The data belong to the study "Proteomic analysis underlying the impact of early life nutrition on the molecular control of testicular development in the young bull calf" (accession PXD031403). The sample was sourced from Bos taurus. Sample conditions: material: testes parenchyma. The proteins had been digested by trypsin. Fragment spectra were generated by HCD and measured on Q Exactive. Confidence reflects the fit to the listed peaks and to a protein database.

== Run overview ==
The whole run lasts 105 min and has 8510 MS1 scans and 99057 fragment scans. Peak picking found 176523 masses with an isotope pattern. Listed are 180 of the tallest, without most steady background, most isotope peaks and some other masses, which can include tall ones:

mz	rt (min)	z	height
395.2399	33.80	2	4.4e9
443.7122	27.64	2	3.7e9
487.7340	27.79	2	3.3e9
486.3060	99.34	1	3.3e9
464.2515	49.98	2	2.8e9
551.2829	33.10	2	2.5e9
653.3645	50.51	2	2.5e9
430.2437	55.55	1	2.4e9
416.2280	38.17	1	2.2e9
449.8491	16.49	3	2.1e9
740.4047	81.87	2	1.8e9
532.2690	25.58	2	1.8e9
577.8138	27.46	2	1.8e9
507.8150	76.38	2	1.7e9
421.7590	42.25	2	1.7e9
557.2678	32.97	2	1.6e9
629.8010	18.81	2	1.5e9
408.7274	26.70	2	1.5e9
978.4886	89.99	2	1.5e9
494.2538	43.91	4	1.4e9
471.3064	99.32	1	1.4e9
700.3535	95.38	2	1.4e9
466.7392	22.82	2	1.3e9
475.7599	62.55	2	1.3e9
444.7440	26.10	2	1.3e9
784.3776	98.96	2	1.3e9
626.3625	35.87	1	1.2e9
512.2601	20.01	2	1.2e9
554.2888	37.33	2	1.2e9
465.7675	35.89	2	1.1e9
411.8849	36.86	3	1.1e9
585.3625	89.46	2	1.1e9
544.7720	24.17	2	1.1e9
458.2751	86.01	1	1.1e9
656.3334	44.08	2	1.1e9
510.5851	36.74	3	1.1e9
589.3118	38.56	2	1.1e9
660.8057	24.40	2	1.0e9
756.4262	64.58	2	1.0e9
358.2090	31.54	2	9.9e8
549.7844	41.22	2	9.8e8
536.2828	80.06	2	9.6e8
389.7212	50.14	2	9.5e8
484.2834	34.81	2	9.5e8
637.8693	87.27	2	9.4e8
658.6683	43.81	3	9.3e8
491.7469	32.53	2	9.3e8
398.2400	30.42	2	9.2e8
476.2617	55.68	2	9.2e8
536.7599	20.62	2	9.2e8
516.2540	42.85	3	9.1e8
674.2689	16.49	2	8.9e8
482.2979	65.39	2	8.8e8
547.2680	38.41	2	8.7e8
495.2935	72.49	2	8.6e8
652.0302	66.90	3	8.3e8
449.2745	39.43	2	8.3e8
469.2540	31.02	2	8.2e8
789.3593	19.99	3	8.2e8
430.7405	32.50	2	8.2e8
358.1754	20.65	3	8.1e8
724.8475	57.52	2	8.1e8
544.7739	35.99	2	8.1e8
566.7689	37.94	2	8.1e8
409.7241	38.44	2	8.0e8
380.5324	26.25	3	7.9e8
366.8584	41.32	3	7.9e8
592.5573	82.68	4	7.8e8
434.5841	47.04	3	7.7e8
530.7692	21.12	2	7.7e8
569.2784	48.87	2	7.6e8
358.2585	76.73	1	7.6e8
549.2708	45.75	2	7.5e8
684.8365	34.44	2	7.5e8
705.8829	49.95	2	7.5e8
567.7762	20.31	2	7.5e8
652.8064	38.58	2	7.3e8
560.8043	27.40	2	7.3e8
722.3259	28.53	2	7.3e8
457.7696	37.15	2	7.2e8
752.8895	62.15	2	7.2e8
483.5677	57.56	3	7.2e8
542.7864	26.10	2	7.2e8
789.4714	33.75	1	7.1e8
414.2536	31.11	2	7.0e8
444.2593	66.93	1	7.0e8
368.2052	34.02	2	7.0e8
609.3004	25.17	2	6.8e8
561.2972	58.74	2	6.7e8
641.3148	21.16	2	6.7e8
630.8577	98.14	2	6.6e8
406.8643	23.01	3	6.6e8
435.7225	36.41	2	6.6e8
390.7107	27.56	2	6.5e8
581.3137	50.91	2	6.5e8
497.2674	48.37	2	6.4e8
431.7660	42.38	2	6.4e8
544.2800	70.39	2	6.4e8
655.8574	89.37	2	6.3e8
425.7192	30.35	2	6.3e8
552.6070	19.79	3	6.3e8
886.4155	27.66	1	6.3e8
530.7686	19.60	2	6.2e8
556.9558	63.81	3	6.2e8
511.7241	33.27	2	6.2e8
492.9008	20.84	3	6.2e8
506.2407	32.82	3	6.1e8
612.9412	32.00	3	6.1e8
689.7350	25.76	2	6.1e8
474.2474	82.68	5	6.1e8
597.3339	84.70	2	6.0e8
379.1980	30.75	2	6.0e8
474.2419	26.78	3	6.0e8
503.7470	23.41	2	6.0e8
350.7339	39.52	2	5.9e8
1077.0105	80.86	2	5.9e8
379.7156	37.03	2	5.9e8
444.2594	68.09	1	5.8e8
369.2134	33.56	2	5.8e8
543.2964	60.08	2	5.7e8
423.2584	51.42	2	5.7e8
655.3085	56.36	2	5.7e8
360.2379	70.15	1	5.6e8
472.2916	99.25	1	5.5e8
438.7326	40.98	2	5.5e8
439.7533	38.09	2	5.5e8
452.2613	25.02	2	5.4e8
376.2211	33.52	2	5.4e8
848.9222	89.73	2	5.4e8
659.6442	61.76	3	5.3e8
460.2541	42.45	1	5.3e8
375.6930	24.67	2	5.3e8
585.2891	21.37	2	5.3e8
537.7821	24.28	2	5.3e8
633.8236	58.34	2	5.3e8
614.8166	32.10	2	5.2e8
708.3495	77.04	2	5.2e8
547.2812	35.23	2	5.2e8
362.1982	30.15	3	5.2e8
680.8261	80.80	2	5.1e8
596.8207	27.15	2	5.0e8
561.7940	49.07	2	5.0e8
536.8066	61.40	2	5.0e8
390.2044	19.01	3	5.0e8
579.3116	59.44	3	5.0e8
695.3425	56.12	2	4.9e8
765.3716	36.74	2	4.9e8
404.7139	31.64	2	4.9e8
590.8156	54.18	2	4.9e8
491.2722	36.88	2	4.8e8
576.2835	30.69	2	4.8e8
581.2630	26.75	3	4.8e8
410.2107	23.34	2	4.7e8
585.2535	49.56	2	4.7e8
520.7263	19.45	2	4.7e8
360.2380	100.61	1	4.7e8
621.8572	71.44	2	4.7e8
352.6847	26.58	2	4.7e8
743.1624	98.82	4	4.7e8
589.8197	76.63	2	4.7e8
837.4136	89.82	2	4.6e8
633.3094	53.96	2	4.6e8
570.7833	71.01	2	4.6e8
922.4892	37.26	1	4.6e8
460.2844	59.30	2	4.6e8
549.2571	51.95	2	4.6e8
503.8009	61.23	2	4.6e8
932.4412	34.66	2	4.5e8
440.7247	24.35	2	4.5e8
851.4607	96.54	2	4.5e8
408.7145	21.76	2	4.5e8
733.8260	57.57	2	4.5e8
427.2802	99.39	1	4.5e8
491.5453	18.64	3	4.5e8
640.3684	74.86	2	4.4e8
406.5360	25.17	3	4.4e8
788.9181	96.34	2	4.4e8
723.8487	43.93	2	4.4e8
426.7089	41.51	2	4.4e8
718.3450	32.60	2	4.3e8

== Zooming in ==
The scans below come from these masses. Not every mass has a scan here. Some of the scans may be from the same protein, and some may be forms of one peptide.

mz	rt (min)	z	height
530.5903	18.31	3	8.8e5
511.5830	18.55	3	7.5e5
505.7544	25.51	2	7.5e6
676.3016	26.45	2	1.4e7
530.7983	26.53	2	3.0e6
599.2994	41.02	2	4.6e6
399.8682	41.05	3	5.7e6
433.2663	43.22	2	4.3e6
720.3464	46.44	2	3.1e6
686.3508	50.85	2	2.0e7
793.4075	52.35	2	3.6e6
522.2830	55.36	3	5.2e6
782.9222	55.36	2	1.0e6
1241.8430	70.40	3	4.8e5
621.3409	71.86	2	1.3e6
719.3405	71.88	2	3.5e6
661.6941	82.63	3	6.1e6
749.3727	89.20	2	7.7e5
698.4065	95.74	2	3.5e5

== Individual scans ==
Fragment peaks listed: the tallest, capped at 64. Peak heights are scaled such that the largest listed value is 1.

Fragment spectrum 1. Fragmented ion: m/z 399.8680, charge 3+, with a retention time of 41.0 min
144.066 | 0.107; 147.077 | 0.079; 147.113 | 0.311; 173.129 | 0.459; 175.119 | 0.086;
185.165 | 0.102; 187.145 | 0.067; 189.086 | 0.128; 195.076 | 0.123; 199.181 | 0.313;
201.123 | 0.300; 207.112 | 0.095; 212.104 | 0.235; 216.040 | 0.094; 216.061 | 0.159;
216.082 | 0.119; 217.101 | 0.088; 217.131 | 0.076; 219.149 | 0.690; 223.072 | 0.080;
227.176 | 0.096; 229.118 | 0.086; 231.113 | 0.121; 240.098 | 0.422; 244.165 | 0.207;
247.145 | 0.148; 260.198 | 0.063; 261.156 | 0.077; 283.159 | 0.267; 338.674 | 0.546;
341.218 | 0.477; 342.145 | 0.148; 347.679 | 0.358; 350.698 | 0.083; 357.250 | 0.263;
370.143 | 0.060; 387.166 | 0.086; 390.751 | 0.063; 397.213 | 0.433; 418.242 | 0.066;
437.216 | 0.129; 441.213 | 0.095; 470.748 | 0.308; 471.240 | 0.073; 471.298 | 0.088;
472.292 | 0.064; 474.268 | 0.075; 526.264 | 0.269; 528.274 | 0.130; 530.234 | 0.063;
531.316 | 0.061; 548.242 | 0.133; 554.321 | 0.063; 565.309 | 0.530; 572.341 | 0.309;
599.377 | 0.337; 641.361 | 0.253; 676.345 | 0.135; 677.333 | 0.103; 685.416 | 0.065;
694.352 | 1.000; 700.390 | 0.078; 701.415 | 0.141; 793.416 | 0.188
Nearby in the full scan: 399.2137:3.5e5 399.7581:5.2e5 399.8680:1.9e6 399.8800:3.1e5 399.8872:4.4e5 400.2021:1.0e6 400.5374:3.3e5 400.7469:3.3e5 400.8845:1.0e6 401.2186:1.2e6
Ranked matches: {"EQFVEFRDK": "very strong"}
What each peak is:
- y1, 147.11
- y3, 418.24
- y4, 565.31
- y4++, 283.16
- y5, 694.35
- y5++, 347.68
- y6, 793.42
- y6++, 397.21
- y7++, 470.75
- y5-H2O, 676.35
- y5-H2O++, 338.67
- y8-NH3++, 526.26
- b2-H2O, 240.10
- b3-H2O, 387.17
- VE-CO internal, 201.12
- FV-CO internal, 219.15
- VE internal, 229.12
- FV internal, 247.15
- EFRD internal, 548.24

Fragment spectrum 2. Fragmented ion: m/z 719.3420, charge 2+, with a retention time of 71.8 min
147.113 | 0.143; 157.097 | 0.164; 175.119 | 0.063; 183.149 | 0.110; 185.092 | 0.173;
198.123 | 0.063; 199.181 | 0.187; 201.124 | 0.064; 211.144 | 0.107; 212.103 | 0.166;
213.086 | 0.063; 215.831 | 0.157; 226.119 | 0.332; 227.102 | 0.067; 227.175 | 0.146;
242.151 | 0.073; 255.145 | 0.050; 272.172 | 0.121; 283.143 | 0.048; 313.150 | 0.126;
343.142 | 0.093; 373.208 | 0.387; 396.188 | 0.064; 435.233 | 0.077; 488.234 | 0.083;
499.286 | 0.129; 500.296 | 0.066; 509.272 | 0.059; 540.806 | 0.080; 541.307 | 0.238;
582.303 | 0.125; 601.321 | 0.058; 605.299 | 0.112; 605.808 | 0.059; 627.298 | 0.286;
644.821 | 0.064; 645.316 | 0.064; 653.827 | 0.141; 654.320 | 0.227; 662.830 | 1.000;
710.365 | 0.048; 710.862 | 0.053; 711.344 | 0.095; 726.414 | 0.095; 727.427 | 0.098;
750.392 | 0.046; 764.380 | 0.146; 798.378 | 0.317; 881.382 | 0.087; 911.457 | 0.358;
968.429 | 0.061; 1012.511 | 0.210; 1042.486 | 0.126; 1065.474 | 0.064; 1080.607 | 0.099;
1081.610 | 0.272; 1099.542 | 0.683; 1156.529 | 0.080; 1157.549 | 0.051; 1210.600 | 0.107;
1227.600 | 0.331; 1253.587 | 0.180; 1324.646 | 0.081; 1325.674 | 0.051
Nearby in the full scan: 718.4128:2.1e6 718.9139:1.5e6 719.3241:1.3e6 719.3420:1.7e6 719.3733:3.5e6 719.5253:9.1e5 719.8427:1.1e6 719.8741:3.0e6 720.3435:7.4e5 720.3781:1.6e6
Ranked matches: {"PSPNMFYIDPEK": "very strong"}
What each peak is:
- y1, 147.11
- y3, 373.21
- y4, 488.23
- y5, 601.32
- y6, 764.38
- y7, 911.46
- y8, 1042.49
- y9, 1156.53
- y10, 1253.59
- y10++, 627.30
- b2, 185.09
- b4, 396.19
- b9, 1065.47
- a2, 157.10
- PNM internal, 343.14

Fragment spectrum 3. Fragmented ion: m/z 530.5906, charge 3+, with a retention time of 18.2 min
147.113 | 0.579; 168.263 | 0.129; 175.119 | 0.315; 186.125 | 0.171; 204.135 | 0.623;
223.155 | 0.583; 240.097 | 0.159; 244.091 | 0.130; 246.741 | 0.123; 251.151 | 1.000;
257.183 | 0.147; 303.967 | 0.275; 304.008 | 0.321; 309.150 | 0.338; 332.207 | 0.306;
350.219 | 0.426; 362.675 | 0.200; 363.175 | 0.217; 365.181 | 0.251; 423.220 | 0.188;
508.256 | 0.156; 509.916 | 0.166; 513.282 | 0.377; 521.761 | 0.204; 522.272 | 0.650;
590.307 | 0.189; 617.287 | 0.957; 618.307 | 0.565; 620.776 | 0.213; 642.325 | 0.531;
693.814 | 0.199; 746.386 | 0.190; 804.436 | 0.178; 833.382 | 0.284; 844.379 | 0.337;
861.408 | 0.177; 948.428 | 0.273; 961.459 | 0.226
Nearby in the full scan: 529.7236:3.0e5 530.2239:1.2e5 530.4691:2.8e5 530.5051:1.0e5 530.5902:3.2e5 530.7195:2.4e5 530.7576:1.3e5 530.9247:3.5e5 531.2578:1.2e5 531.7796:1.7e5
Ranked matches: {"HLVYESDQNK[+57.0215]DGK": "moderate"}
What each peak is:
- y1, 147.11
- y2, 204.14
- y6, 746.39
- y7, 861.41
- y8, 948.43
- y10++, 620.78
- b2, 251.15
- b3, 350.22
- b4, 513.28
- b5, 642.33
- b6++, 365.18
- b7, 844.38
- b11++, 693.81
- y2-H2O, 186.13
- b3-H2O, 332.21
- a2, 223.16
- DQ internal, 244.09

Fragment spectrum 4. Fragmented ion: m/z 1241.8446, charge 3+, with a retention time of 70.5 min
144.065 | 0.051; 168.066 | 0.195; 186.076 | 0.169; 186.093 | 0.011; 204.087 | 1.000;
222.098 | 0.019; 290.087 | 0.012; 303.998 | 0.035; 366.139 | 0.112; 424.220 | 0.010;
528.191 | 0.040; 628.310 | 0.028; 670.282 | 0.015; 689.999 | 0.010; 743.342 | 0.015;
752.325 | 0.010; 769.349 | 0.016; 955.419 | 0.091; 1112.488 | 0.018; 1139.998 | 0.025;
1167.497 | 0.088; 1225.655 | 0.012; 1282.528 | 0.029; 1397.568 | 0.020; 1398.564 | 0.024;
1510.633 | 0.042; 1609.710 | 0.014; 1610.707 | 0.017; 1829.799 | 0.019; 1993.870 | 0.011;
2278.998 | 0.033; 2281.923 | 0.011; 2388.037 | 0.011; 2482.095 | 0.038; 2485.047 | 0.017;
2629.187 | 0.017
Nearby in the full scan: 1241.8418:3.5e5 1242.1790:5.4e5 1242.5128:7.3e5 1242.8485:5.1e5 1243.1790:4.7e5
Ranked matches: {"NATYGYVLDDPDPDDGFNYK carrying about 1445 Da of N-glycan of unsettled composition": "strong"}
What each peak is:
- y3, 424.22
- y5, 628.31
- y6, 743.34
- y8, 955.42
- y10, 1167.50
- y11, 1282.53
- y12, 1397.57
- y13, 1510.63
- y14, 1609.71
- y16, 1829.80
- b6, 670.28
- b7, 769.35
- b10, 1112.49
- b7-NH3, 752.33
- ox HexNAc fragment, 144.07
- ox HexNAc-2H2O, 168.07
- ox HexNAc-H2O, 186.08
- ox HexNAc, 204.09
- ox HexHexNAc, 366.14
- ox Hex2HexNAc, 528.19
- Y0++, 1140.00
- Y0, 2279.00
- Y1, 2482.10
- y12 M+1, 1398.56
- y14 M+1, 1610.71

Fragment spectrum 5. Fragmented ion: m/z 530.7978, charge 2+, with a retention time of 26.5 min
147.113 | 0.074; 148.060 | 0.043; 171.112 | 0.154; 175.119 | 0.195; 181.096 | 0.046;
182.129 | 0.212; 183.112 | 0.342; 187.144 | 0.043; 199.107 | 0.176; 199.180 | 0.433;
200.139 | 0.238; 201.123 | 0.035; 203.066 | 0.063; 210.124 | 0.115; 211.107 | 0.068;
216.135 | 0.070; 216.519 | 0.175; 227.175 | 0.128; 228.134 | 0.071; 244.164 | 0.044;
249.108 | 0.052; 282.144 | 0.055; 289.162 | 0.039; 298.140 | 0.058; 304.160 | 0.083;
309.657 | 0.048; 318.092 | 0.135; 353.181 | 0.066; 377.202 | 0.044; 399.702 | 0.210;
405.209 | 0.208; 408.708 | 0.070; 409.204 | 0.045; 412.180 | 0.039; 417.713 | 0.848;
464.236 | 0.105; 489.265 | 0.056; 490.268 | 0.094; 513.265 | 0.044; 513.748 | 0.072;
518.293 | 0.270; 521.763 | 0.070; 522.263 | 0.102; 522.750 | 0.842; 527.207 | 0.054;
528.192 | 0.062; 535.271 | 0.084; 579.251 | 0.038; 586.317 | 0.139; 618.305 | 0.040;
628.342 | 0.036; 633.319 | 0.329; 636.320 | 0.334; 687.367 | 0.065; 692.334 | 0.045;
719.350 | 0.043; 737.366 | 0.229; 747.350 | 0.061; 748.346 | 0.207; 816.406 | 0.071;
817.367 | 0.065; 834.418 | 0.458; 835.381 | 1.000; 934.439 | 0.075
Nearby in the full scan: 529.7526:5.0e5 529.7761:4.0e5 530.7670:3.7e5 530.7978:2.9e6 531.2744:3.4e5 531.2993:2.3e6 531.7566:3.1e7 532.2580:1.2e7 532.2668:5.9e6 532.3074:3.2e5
Ranked matches: {"IIPTTASKTE": "very strong"}
What each peak is:
- y1, 148.06
- y2, 249.11
- y3, 377.20
- y4, 464.24
- y5, 535.27
- y6, 636.32
- y7, 737.37
- y8, 834.42
- y8++, 417.71
- b2, 227.18
- y6-H2O, 618.31
- y6-H2O++, 309.66
- y7-H2O, 719.35
- y8-H2O, 816.41
- y8-H2O++, 408.71
- y8-NH3++, 409.20
- a2, 199.18
- PTTASK internal, 586.32

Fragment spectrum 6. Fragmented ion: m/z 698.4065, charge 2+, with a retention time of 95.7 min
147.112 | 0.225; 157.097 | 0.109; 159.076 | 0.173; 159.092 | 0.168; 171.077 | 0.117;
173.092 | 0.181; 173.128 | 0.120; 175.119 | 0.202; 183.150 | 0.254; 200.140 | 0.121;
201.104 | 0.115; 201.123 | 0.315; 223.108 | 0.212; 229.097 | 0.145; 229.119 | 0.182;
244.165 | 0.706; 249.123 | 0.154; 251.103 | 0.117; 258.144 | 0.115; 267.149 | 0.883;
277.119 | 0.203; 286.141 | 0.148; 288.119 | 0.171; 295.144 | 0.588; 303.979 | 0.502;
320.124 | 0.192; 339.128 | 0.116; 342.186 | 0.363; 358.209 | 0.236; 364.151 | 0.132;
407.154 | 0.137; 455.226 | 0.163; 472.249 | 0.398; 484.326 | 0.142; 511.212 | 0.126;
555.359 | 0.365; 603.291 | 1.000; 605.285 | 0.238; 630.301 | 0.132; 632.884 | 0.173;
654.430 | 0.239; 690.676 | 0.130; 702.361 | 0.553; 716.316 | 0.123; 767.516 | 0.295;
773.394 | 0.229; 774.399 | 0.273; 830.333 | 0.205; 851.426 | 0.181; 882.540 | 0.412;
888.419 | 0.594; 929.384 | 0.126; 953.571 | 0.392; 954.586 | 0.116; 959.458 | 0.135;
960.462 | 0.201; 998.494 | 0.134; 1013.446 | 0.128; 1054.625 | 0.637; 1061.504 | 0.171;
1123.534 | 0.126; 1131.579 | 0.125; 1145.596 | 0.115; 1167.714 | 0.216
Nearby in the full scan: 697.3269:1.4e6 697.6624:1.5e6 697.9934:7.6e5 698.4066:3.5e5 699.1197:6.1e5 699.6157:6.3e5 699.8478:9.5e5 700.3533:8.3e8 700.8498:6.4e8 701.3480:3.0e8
Ranked matches: {"MPITADLVAPVLR": "very strong"}
What each peak is:
- y1, 175.12
- y4, 484.33
- y5, 555.36
- y6, 654.43
- y7, 767.52
- y8, 882.54
- y9, 953.57
- y10, 1054.63
- y11, 1167.71
- y12++, 632.88
- b2, 229.10
- b3, 342.19
- a2, 201.10
- TAD internal, 288.12

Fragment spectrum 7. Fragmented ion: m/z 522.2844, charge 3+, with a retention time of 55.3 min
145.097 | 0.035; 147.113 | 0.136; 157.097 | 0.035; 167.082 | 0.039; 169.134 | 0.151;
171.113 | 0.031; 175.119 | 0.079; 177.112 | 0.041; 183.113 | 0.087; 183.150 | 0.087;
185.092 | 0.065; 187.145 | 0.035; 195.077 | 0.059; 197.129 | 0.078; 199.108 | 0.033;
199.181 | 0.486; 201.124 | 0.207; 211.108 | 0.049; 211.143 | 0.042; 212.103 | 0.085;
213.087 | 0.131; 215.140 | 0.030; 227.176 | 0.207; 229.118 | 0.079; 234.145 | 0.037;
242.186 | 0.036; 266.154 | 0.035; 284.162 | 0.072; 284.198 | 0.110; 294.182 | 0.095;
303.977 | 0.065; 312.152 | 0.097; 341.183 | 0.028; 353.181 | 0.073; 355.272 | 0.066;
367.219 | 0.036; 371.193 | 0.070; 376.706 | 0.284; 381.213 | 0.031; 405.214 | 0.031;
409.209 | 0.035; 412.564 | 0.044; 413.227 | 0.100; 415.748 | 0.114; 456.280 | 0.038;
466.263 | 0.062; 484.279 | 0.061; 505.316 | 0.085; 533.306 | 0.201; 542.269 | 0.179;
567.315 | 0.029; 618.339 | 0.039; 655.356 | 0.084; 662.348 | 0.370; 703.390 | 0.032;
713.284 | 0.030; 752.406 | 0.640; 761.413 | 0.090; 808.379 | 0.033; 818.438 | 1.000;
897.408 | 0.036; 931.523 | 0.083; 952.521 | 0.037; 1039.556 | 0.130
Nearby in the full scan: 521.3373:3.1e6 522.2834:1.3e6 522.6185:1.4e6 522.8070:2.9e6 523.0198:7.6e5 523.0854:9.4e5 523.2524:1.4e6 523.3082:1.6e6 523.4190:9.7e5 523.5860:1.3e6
Ranked matches: {"EVTPVSSIPIETHR": "very strong"}
What each peak is:
- y1, 175.12
- y3, 413.23
- y4, 542.27
- y5, 655.36
- y6, 752.41
- y6++, 376.71
- y8, 952.52
- y9, 1039.56
- y11++, 618.34
- y11+++, 412.56
- b2, 229.12
- b2-H2O, 211.11
- b3-H2O, 312.15
- b4-H2O, 409.21
- a2, 201.12
- PVS internal, 284.16
- PVSS internal, 371.19
- PVSSI internal, 484.28

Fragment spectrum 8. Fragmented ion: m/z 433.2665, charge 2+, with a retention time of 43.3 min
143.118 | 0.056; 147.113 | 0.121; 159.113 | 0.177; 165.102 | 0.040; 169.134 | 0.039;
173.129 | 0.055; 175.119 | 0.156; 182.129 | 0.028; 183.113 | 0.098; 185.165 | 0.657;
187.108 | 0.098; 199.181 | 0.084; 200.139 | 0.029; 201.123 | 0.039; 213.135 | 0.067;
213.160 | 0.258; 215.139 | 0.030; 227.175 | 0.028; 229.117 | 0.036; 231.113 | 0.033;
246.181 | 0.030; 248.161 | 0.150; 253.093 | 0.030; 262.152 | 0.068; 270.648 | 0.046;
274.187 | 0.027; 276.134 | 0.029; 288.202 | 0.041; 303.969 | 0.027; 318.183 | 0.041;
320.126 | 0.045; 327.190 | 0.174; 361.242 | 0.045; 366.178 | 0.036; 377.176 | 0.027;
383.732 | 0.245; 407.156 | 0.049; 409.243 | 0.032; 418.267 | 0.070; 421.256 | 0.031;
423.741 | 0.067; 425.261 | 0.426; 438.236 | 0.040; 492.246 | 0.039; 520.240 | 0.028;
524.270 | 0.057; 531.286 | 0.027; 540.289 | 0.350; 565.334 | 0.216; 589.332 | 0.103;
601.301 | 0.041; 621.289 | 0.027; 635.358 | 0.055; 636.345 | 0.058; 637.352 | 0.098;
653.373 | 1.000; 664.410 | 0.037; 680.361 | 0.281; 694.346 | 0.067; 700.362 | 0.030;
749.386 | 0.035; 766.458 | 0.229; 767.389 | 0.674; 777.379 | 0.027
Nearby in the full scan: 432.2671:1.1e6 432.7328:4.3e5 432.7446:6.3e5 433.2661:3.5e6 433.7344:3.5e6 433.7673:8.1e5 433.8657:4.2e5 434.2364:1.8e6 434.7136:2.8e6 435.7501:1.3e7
Ranked matches: {"VLLDHLR": "very strong"}
What each peak is:
- y1, 175.12
- y2, 288.20
- y3, 425.26
- y4, 540.29
- y4++, 270.65
- y5, 653.37
- y5++, 327.19
- y6, 766.46
- y6++, 383.73
- b2, 213.16
- y5-H2O, 635.36
- y5-NH3, 636.35
- y5-H2O++, 318.18
- a2, 185.17
- LL-CO internal, 199.18
- LD-CO internal, 201.12
- LL internal, 227.18
- LD internal, 229.12
- DH internal, 253.09
- LDH internal, 366.18
Likely interfering peptide: VSDFGLTK, 2+, precursor 433.73. Ions: y1 147.11, b2 187.11, y2 248.16, y3 361.24, y4 418.27, y5 565.33, y6 680.36, y7 767.39

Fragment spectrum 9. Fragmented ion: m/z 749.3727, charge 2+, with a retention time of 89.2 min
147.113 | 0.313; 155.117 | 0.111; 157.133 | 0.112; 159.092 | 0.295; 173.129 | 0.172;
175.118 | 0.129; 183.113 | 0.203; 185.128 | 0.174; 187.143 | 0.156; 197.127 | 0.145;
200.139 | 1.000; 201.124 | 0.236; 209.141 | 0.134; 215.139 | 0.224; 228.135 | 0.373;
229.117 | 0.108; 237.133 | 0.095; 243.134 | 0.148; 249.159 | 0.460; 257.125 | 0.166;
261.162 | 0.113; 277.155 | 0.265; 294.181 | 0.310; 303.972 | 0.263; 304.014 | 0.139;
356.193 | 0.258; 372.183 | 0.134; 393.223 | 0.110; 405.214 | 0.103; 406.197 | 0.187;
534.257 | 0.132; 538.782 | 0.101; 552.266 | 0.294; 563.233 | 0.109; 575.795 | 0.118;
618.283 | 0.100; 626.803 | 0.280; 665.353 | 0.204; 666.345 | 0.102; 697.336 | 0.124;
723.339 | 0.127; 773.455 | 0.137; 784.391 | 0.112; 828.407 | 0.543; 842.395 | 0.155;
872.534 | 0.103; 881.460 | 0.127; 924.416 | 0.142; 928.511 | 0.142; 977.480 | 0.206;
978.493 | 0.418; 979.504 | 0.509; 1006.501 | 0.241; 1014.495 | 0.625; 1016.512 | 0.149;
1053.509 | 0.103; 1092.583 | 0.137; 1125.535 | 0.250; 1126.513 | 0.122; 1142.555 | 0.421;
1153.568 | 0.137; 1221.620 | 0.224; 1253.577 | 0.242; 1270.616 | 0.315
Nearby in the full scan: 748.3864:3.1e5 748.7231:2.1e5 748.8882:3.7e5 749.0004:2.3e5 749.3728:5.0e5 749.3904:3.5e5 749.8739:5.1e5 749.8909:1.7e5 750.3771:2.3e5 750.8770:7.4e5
Ranked matches: {"NLQQWYIEEFK": "very strong"}
What each peak is:
- y1, 147.11
- y2, 294.18
- y4, 552.27
- y5, 665.35
- y6, 828.41
- y7, 1014.50
- y8, 1142.56
- y9, 1270.62
- b2, 228.14
- b3, 356.19
- y2-NH3, 277.16
- y3-H2O, 405.21
- y3-NH3, 406.20
- y4-H2O, 534.26
- y8-NH3, 1125.54
- y9-NH3, 1253.58
- y9-H2O++, 626.80
- a2, 200.14
- IE-CO internal, 215.14
- IE internal, 243.13
- QQ internal, 257.13
- imm. W, 159.09

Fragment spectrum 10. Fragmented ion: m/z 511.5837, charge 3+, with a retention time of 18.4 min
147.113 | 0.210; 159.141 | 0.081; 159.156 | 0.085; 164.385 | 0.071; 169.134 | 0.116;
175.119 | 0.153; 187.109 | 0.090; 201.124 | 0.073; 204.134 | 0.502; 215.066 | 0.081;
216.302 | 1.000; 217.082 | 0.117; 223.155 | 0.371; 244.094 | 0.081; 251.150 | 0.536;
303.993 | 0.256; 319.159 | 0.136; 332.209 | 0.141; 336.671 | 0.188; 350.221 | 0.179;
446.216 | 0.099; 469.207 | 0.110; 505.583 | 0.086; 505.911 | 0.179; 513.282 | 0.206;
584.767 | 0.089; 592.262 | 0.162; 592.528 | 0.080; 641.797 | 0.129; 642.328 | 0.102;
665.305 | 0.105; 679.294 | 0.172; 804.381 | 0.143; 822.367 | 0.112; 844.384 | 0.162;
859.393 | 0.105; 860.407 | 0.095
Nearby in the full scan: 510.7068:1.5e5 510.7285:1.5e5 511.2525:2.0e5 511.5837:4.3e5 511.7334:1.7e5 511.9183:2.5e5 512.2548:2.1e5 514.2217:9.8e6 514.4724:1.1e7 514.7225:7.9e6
Ranked matches: {"HLVYESDQNKDGK": "very strong"}
What each peak is:
- y1, 147.11
- y2, 204.13
- y3, 319.16
- y7, 804.38
- y8++, 446.22
- y10++, 592.26
- y11++, 641.80
- b2, 251.15
- b3, 350.22
- b4, 513.28
- b5, 642.33
- b7, 844.38
- b11++, 665.31
- y2-NH3, 187.11
- y6-NH3++, 336.67
- b3-H2O, 332.21
- a2, 223.16
- precursor-H2O+++, 505.58
- precursor-NH3+++, 505.91
- ES internal, 217.08
- DQ internal, 244.09

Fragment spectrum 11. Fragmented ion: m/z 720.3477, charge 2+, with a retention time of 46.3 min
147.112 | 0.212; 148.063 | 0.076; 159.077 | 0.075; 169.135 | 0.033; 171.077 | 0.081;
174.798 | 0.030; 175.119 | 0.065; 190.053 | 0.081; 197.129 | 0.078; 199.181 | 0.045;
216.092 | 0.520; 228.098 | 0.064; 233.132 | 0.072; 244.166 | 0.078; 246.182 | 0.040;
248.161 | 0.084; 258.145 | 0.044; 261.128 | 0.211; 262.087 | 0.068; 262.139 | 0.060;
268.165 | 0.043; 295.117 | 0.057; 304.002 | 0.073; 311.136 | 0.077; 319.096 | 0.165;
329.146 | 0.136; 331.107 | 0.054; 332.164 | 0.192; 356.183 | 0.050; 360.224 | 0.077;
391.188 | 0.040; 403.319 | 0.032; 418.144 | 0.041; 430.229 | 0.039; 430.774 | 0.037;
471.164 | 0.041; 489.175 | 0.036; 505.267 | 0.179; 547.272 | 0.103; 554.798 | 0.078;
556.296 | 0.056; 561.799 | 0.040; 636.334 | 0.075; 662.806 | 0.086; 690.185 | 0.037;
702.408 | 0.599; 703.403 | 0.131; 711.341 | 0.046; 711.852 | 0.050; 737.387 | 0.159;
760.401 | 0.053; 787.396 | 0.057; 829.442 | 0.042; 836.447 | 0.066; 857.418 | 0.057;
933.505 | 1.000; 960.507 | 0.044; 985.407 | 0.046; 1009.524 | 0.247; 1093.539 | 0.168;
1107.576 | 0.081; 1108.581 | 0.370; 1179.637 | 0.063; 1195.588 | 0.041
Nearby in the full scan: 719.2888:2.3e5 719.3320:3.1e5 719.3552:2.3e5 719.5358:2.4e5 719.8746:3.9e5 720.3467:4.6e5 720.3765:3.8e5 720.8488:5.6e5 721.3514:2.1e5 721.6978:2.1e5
Ranked matches: {"ASSTC[+57.0215]PVTFENVK": "very strong"}
What each peak is:
- y1, 147.11
- y2, 246.18
- y3, 360.22
- y5, 636.33
- y6, 737.39
- y7, 836.45
- y8, 933.51
- y9, 1093.54
- y9++, 547.27
- b2, 159.08
- b3-H2O, 228.10
- b4-H2O, 329.15
- b5-H2O, 489.18
- precursor-H2O++, 711.34

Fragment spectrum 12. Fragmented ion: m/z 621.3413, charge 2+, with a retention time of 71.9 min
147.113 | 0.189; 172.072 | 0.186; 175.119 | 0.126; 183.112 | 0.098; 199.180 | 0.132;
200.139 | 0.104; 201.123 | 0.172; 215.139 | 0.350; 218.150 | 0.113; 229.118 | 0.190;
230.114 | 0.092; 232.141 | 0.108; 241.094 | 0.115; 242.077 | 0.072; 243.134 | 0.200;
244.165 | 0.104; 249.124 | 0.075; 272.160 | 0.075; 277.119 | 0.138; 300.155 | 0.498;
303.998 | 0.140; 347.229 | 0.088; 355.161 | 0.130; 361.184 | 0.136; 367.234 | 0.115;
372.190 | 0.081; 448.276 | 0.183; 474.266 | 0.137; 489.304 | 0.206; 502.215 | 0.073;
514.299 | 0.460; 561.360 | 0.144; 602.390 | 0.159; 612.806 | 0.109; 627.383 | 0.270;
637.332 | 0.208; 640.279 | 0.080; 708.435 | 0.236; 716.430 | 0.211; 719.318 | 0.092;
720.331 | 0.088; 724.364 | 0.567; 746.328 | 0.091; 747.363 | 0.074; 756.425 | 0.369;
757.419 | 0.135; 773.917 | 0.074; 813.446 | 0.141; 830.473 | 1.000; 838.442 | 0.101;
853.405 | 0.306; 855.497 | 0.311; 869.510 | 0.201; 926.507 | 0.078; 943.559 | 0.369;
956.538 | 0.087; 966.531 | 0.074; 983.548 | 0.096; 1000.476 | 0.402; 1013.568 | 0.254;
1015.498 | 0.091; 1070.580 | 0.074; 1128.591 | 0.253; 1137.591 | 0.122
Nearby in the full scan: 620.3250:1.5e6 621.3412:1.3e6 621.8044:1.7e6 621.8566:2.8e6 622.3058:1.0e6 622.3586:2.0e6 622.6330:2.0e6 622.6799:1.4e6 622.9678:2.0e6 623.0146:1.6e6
Ranked matches: {"IDGSLEIPLER": "very strong"}
What each peak is:
- y1, 175.12
- y4, 514.30
- y5, 627.38
- y6, 756.43
- y7, 869.51
- y8, 956.54
- y9, 1013.57
- y10, 1128.59
- b2, 229.12
- b4-H2O, 355.16
- a2, 201.12
Likely interfering peptide: ELFESYIEGR, 2+, precursor 621.80. Ions: y2 232.14, b2 243.13, y3 361.18, y4 474.27, y5 637.33, y6 724.36, y7 853.41, y8 1000.48

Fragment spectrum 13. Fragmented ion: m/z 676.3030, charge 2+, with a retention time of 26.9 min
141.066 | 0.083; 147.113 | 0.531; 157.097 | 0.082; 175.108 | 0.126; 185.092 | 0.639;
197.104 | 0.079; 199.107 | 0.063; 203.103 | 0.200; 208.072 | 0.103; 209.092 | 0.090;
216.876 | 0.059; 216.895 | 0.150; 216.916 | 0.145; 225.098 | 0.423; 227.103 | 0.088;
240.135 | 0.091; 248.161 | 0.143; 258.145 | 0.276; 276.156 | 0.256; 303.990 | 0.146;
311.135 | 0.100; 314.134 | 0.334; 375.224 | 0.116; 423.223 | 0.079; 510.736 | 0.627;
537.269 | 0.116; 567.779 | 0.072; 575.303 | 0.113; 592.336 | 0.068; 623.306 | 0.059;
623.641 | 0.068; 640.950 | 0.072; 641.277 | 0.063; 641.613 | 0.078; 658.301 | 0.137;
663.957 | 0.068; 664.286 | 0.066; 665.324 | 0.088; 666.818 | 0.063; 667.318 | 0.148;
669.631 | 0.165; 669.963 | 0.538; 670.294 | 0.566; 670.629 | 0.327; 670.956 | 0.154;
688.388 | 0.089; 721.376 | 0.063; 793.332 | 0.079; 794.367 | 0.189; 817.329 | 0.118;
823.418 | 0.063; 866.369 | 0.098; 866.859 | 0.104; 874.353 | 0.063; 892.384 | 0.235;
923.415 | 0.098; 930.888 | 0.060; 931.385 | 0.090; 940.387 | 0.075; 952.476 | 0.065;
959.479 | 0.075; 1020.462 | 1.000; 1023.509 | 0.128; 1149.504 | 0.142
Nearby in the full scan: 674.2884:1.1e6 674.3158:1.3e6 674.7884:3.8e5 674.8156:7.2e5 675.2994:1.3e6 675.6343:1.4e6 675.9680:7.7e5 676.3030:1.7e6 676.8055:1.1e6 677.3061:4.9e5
Ranked matches: {"TTEPEEQNFEK": "very strong"}
What each peak is:
- y1, 147.11
- y2, 276.16
- y3, 423.22
- y4, 537.27
- y5, 665.32
- y6, 794.37
- y7, 923.42
- y8, 1020.46
- y8++, 510.74
- y9, 1149.50
- b2, 203.10
- y2-H2O, 258.15
- b2-H2O, 185.09
- b3-H2O, 314.13
- a2, 175.11
- EP-CO internal, 199.11
- EP-H2O internal, 209.09
- EP internal, 227.10

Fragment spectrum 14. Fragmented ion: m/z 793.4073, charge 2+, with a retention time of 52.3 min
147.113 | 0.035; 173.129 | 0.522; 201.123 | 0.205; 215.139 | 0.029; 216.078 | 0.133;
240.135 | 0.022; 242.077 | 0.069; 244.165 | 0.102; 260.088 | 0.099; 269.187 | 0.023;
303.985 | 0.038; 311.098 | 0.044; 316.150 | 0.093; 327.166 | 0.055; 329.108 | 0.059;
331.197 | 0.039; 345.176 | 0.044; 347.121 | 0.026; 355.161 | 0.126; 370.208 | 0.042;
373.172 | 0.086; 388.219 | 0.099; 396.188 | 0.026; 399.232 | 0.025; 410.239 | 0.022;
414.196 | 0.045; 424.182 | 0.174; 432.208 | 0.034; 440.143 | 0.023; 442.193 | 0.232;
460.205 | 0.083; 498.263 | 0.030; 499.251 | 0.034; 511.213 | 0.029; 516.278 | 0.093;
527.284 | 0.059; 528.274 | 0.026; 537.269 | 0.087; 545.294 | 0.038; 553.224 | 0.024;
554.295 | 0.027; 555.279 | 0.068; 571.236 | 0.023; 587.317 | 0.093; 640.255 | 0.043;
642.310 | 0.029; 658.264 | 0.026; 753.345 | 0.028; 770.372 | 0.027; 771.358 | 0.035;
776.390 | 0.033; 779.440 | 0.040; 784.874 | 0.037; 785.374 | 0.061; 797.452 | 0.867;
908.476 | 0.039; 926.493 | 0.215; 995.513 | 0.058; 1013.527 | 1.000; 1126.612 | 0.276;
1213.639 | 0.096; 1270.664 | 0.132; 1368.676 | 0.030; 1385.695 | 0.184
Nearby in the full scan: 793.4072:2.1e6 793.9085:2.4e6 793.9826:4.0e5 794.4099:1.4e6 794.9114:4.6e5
Ranked matches: {"SIDGSISEPLAQGSPK": "very strong"}
What each peak is:
- y1, 147.11
- y2, 244.17
- y3, 331.20
- y4, 388.22
- y5, 516.28
- y6, 587.32
- y8, 797.45
- y8++, 399.23
- y9, 926.49
- y10, 1013.53
- y11, 1126.61
- y12, 1213.64
- y13, 1270.66
- y14, 1385.70
- b2, 201.12
- b3, 316.15
- b4, 373.17
- b5, 460.21
- y4-H2O, 370.21
- y5-H2O, 498.26
- y5-NH3, 499.25
- y8-H2O, 779.44
- y9-H2O, 908.48
- y10-H2O, 995.51
- y14-NH3, 1368.68
- b4-H2O, 355.16
- b5-H2O, 442.19
- b6-H2O, 555.28
- b7-H2O, 642.31
- b8-H2O, 771.36
- a2, 173.13
- a4, 345.18
- a5, 432.21
- DGS-H2O internal, 242.08
- DGS internal, 260.09
- PLAQ internal, 410.24
- PLAQGS internal, 554.30

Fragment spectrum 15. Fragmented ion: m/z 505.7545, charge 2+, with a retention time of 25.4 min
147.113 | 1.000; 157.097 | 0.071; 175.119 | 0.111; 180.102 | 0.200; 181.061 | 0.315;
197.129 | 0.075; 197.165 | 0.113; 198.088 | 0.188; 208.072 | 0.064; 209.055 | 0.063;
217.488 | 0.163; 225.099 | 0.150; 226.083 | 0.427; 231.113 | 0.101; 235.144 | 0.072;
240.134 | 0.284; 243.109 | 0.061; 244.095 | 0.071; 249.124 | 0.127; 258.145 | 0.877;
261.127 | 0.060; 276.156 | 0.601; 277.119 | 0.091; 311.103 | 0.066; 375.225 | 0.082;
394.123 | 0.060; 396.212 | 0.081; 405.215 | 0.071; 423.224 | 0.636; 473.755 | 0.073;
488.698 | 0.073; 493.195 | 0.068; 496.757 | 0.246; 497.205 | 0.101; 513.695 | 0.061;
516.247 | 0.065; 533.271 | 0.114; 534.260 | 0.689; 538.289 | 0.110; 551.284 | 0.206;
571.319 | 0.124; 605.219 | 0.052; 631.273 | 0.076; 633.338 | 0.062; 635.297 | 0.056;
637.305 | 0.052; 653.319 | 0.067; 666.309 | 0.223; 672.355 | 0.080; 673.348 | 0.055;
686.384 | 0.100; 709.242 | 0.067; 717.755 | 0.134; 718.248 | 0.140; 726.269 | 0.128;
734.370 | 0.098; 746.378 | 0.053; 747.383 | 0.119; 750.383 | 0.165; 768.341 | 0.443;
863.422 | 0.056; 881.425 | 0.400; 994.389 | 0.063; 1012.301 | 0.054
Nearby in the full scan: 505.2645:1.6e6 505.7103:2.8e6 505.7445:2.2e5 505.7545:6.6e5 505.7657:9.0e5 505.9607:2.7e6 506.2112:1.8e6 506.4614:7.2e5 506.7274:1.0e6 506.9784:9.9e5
Ranked matches: unidentified

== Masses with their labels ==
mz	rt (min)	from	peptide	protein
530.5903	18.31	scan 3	HLVYESDQNK[+57.0215]DGK (uncertain)	CALU, if the peptide is right
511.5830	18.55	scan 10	HLVYESDQNKDGK	CALU
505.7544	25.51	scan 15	unknown	-
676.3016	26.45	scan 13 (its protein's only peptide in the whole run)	TTEPEEQNFEK	ELOA (rests on one peptide)
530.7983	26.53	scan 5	IIPTTASKTE	VAPB
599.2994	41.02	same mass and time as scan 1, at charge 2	EQFVEFRDK	CALU
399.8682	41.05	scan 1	EQFVEFRDK	CALU
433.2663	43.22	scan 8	VLLDHLR	APMAP
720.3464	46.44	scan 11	ASSTC[+57.0215]PVTFENVK	ACADSB
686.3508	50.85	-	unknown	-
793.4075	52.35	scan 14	SIDGSISEPLAQGSPK	ATP13A1
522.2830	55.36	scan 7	EVTPVSSIPIETHR	ATP13A1
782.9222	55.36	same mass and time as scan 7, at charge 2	EVTPVSSIPIETHR	ATP13A1
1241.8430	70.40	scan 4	NATYGYVLDDPDPDDGFNYK, glycosylated (about 1445 Da of glycan, composition uncertain)	a variant or close relative of CALU
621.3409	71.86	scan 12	IDGSLEIPLER	INTS13
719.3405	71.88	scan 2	PSPNMFYIDPEK	CDH13
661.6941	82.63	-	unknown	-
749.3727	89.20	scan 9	NLQQWYIEEFK	TMEM97
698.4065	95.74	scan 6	MPITADLVAPVLR	BIRC6

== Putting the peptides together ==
- Scans 1, 4 and 10: 3 peptides of Calumenin (CALU, Q3T0K1) or of its close relatives. Scan 3 may belong here too.
- Scans 7 and 14: 2 peptides of Endoplasmic reticulum transmembrane helix translocase (ATP13A1, F1MYA8). These scans cover residues 551-564 and 781-796 of its 1199 residues.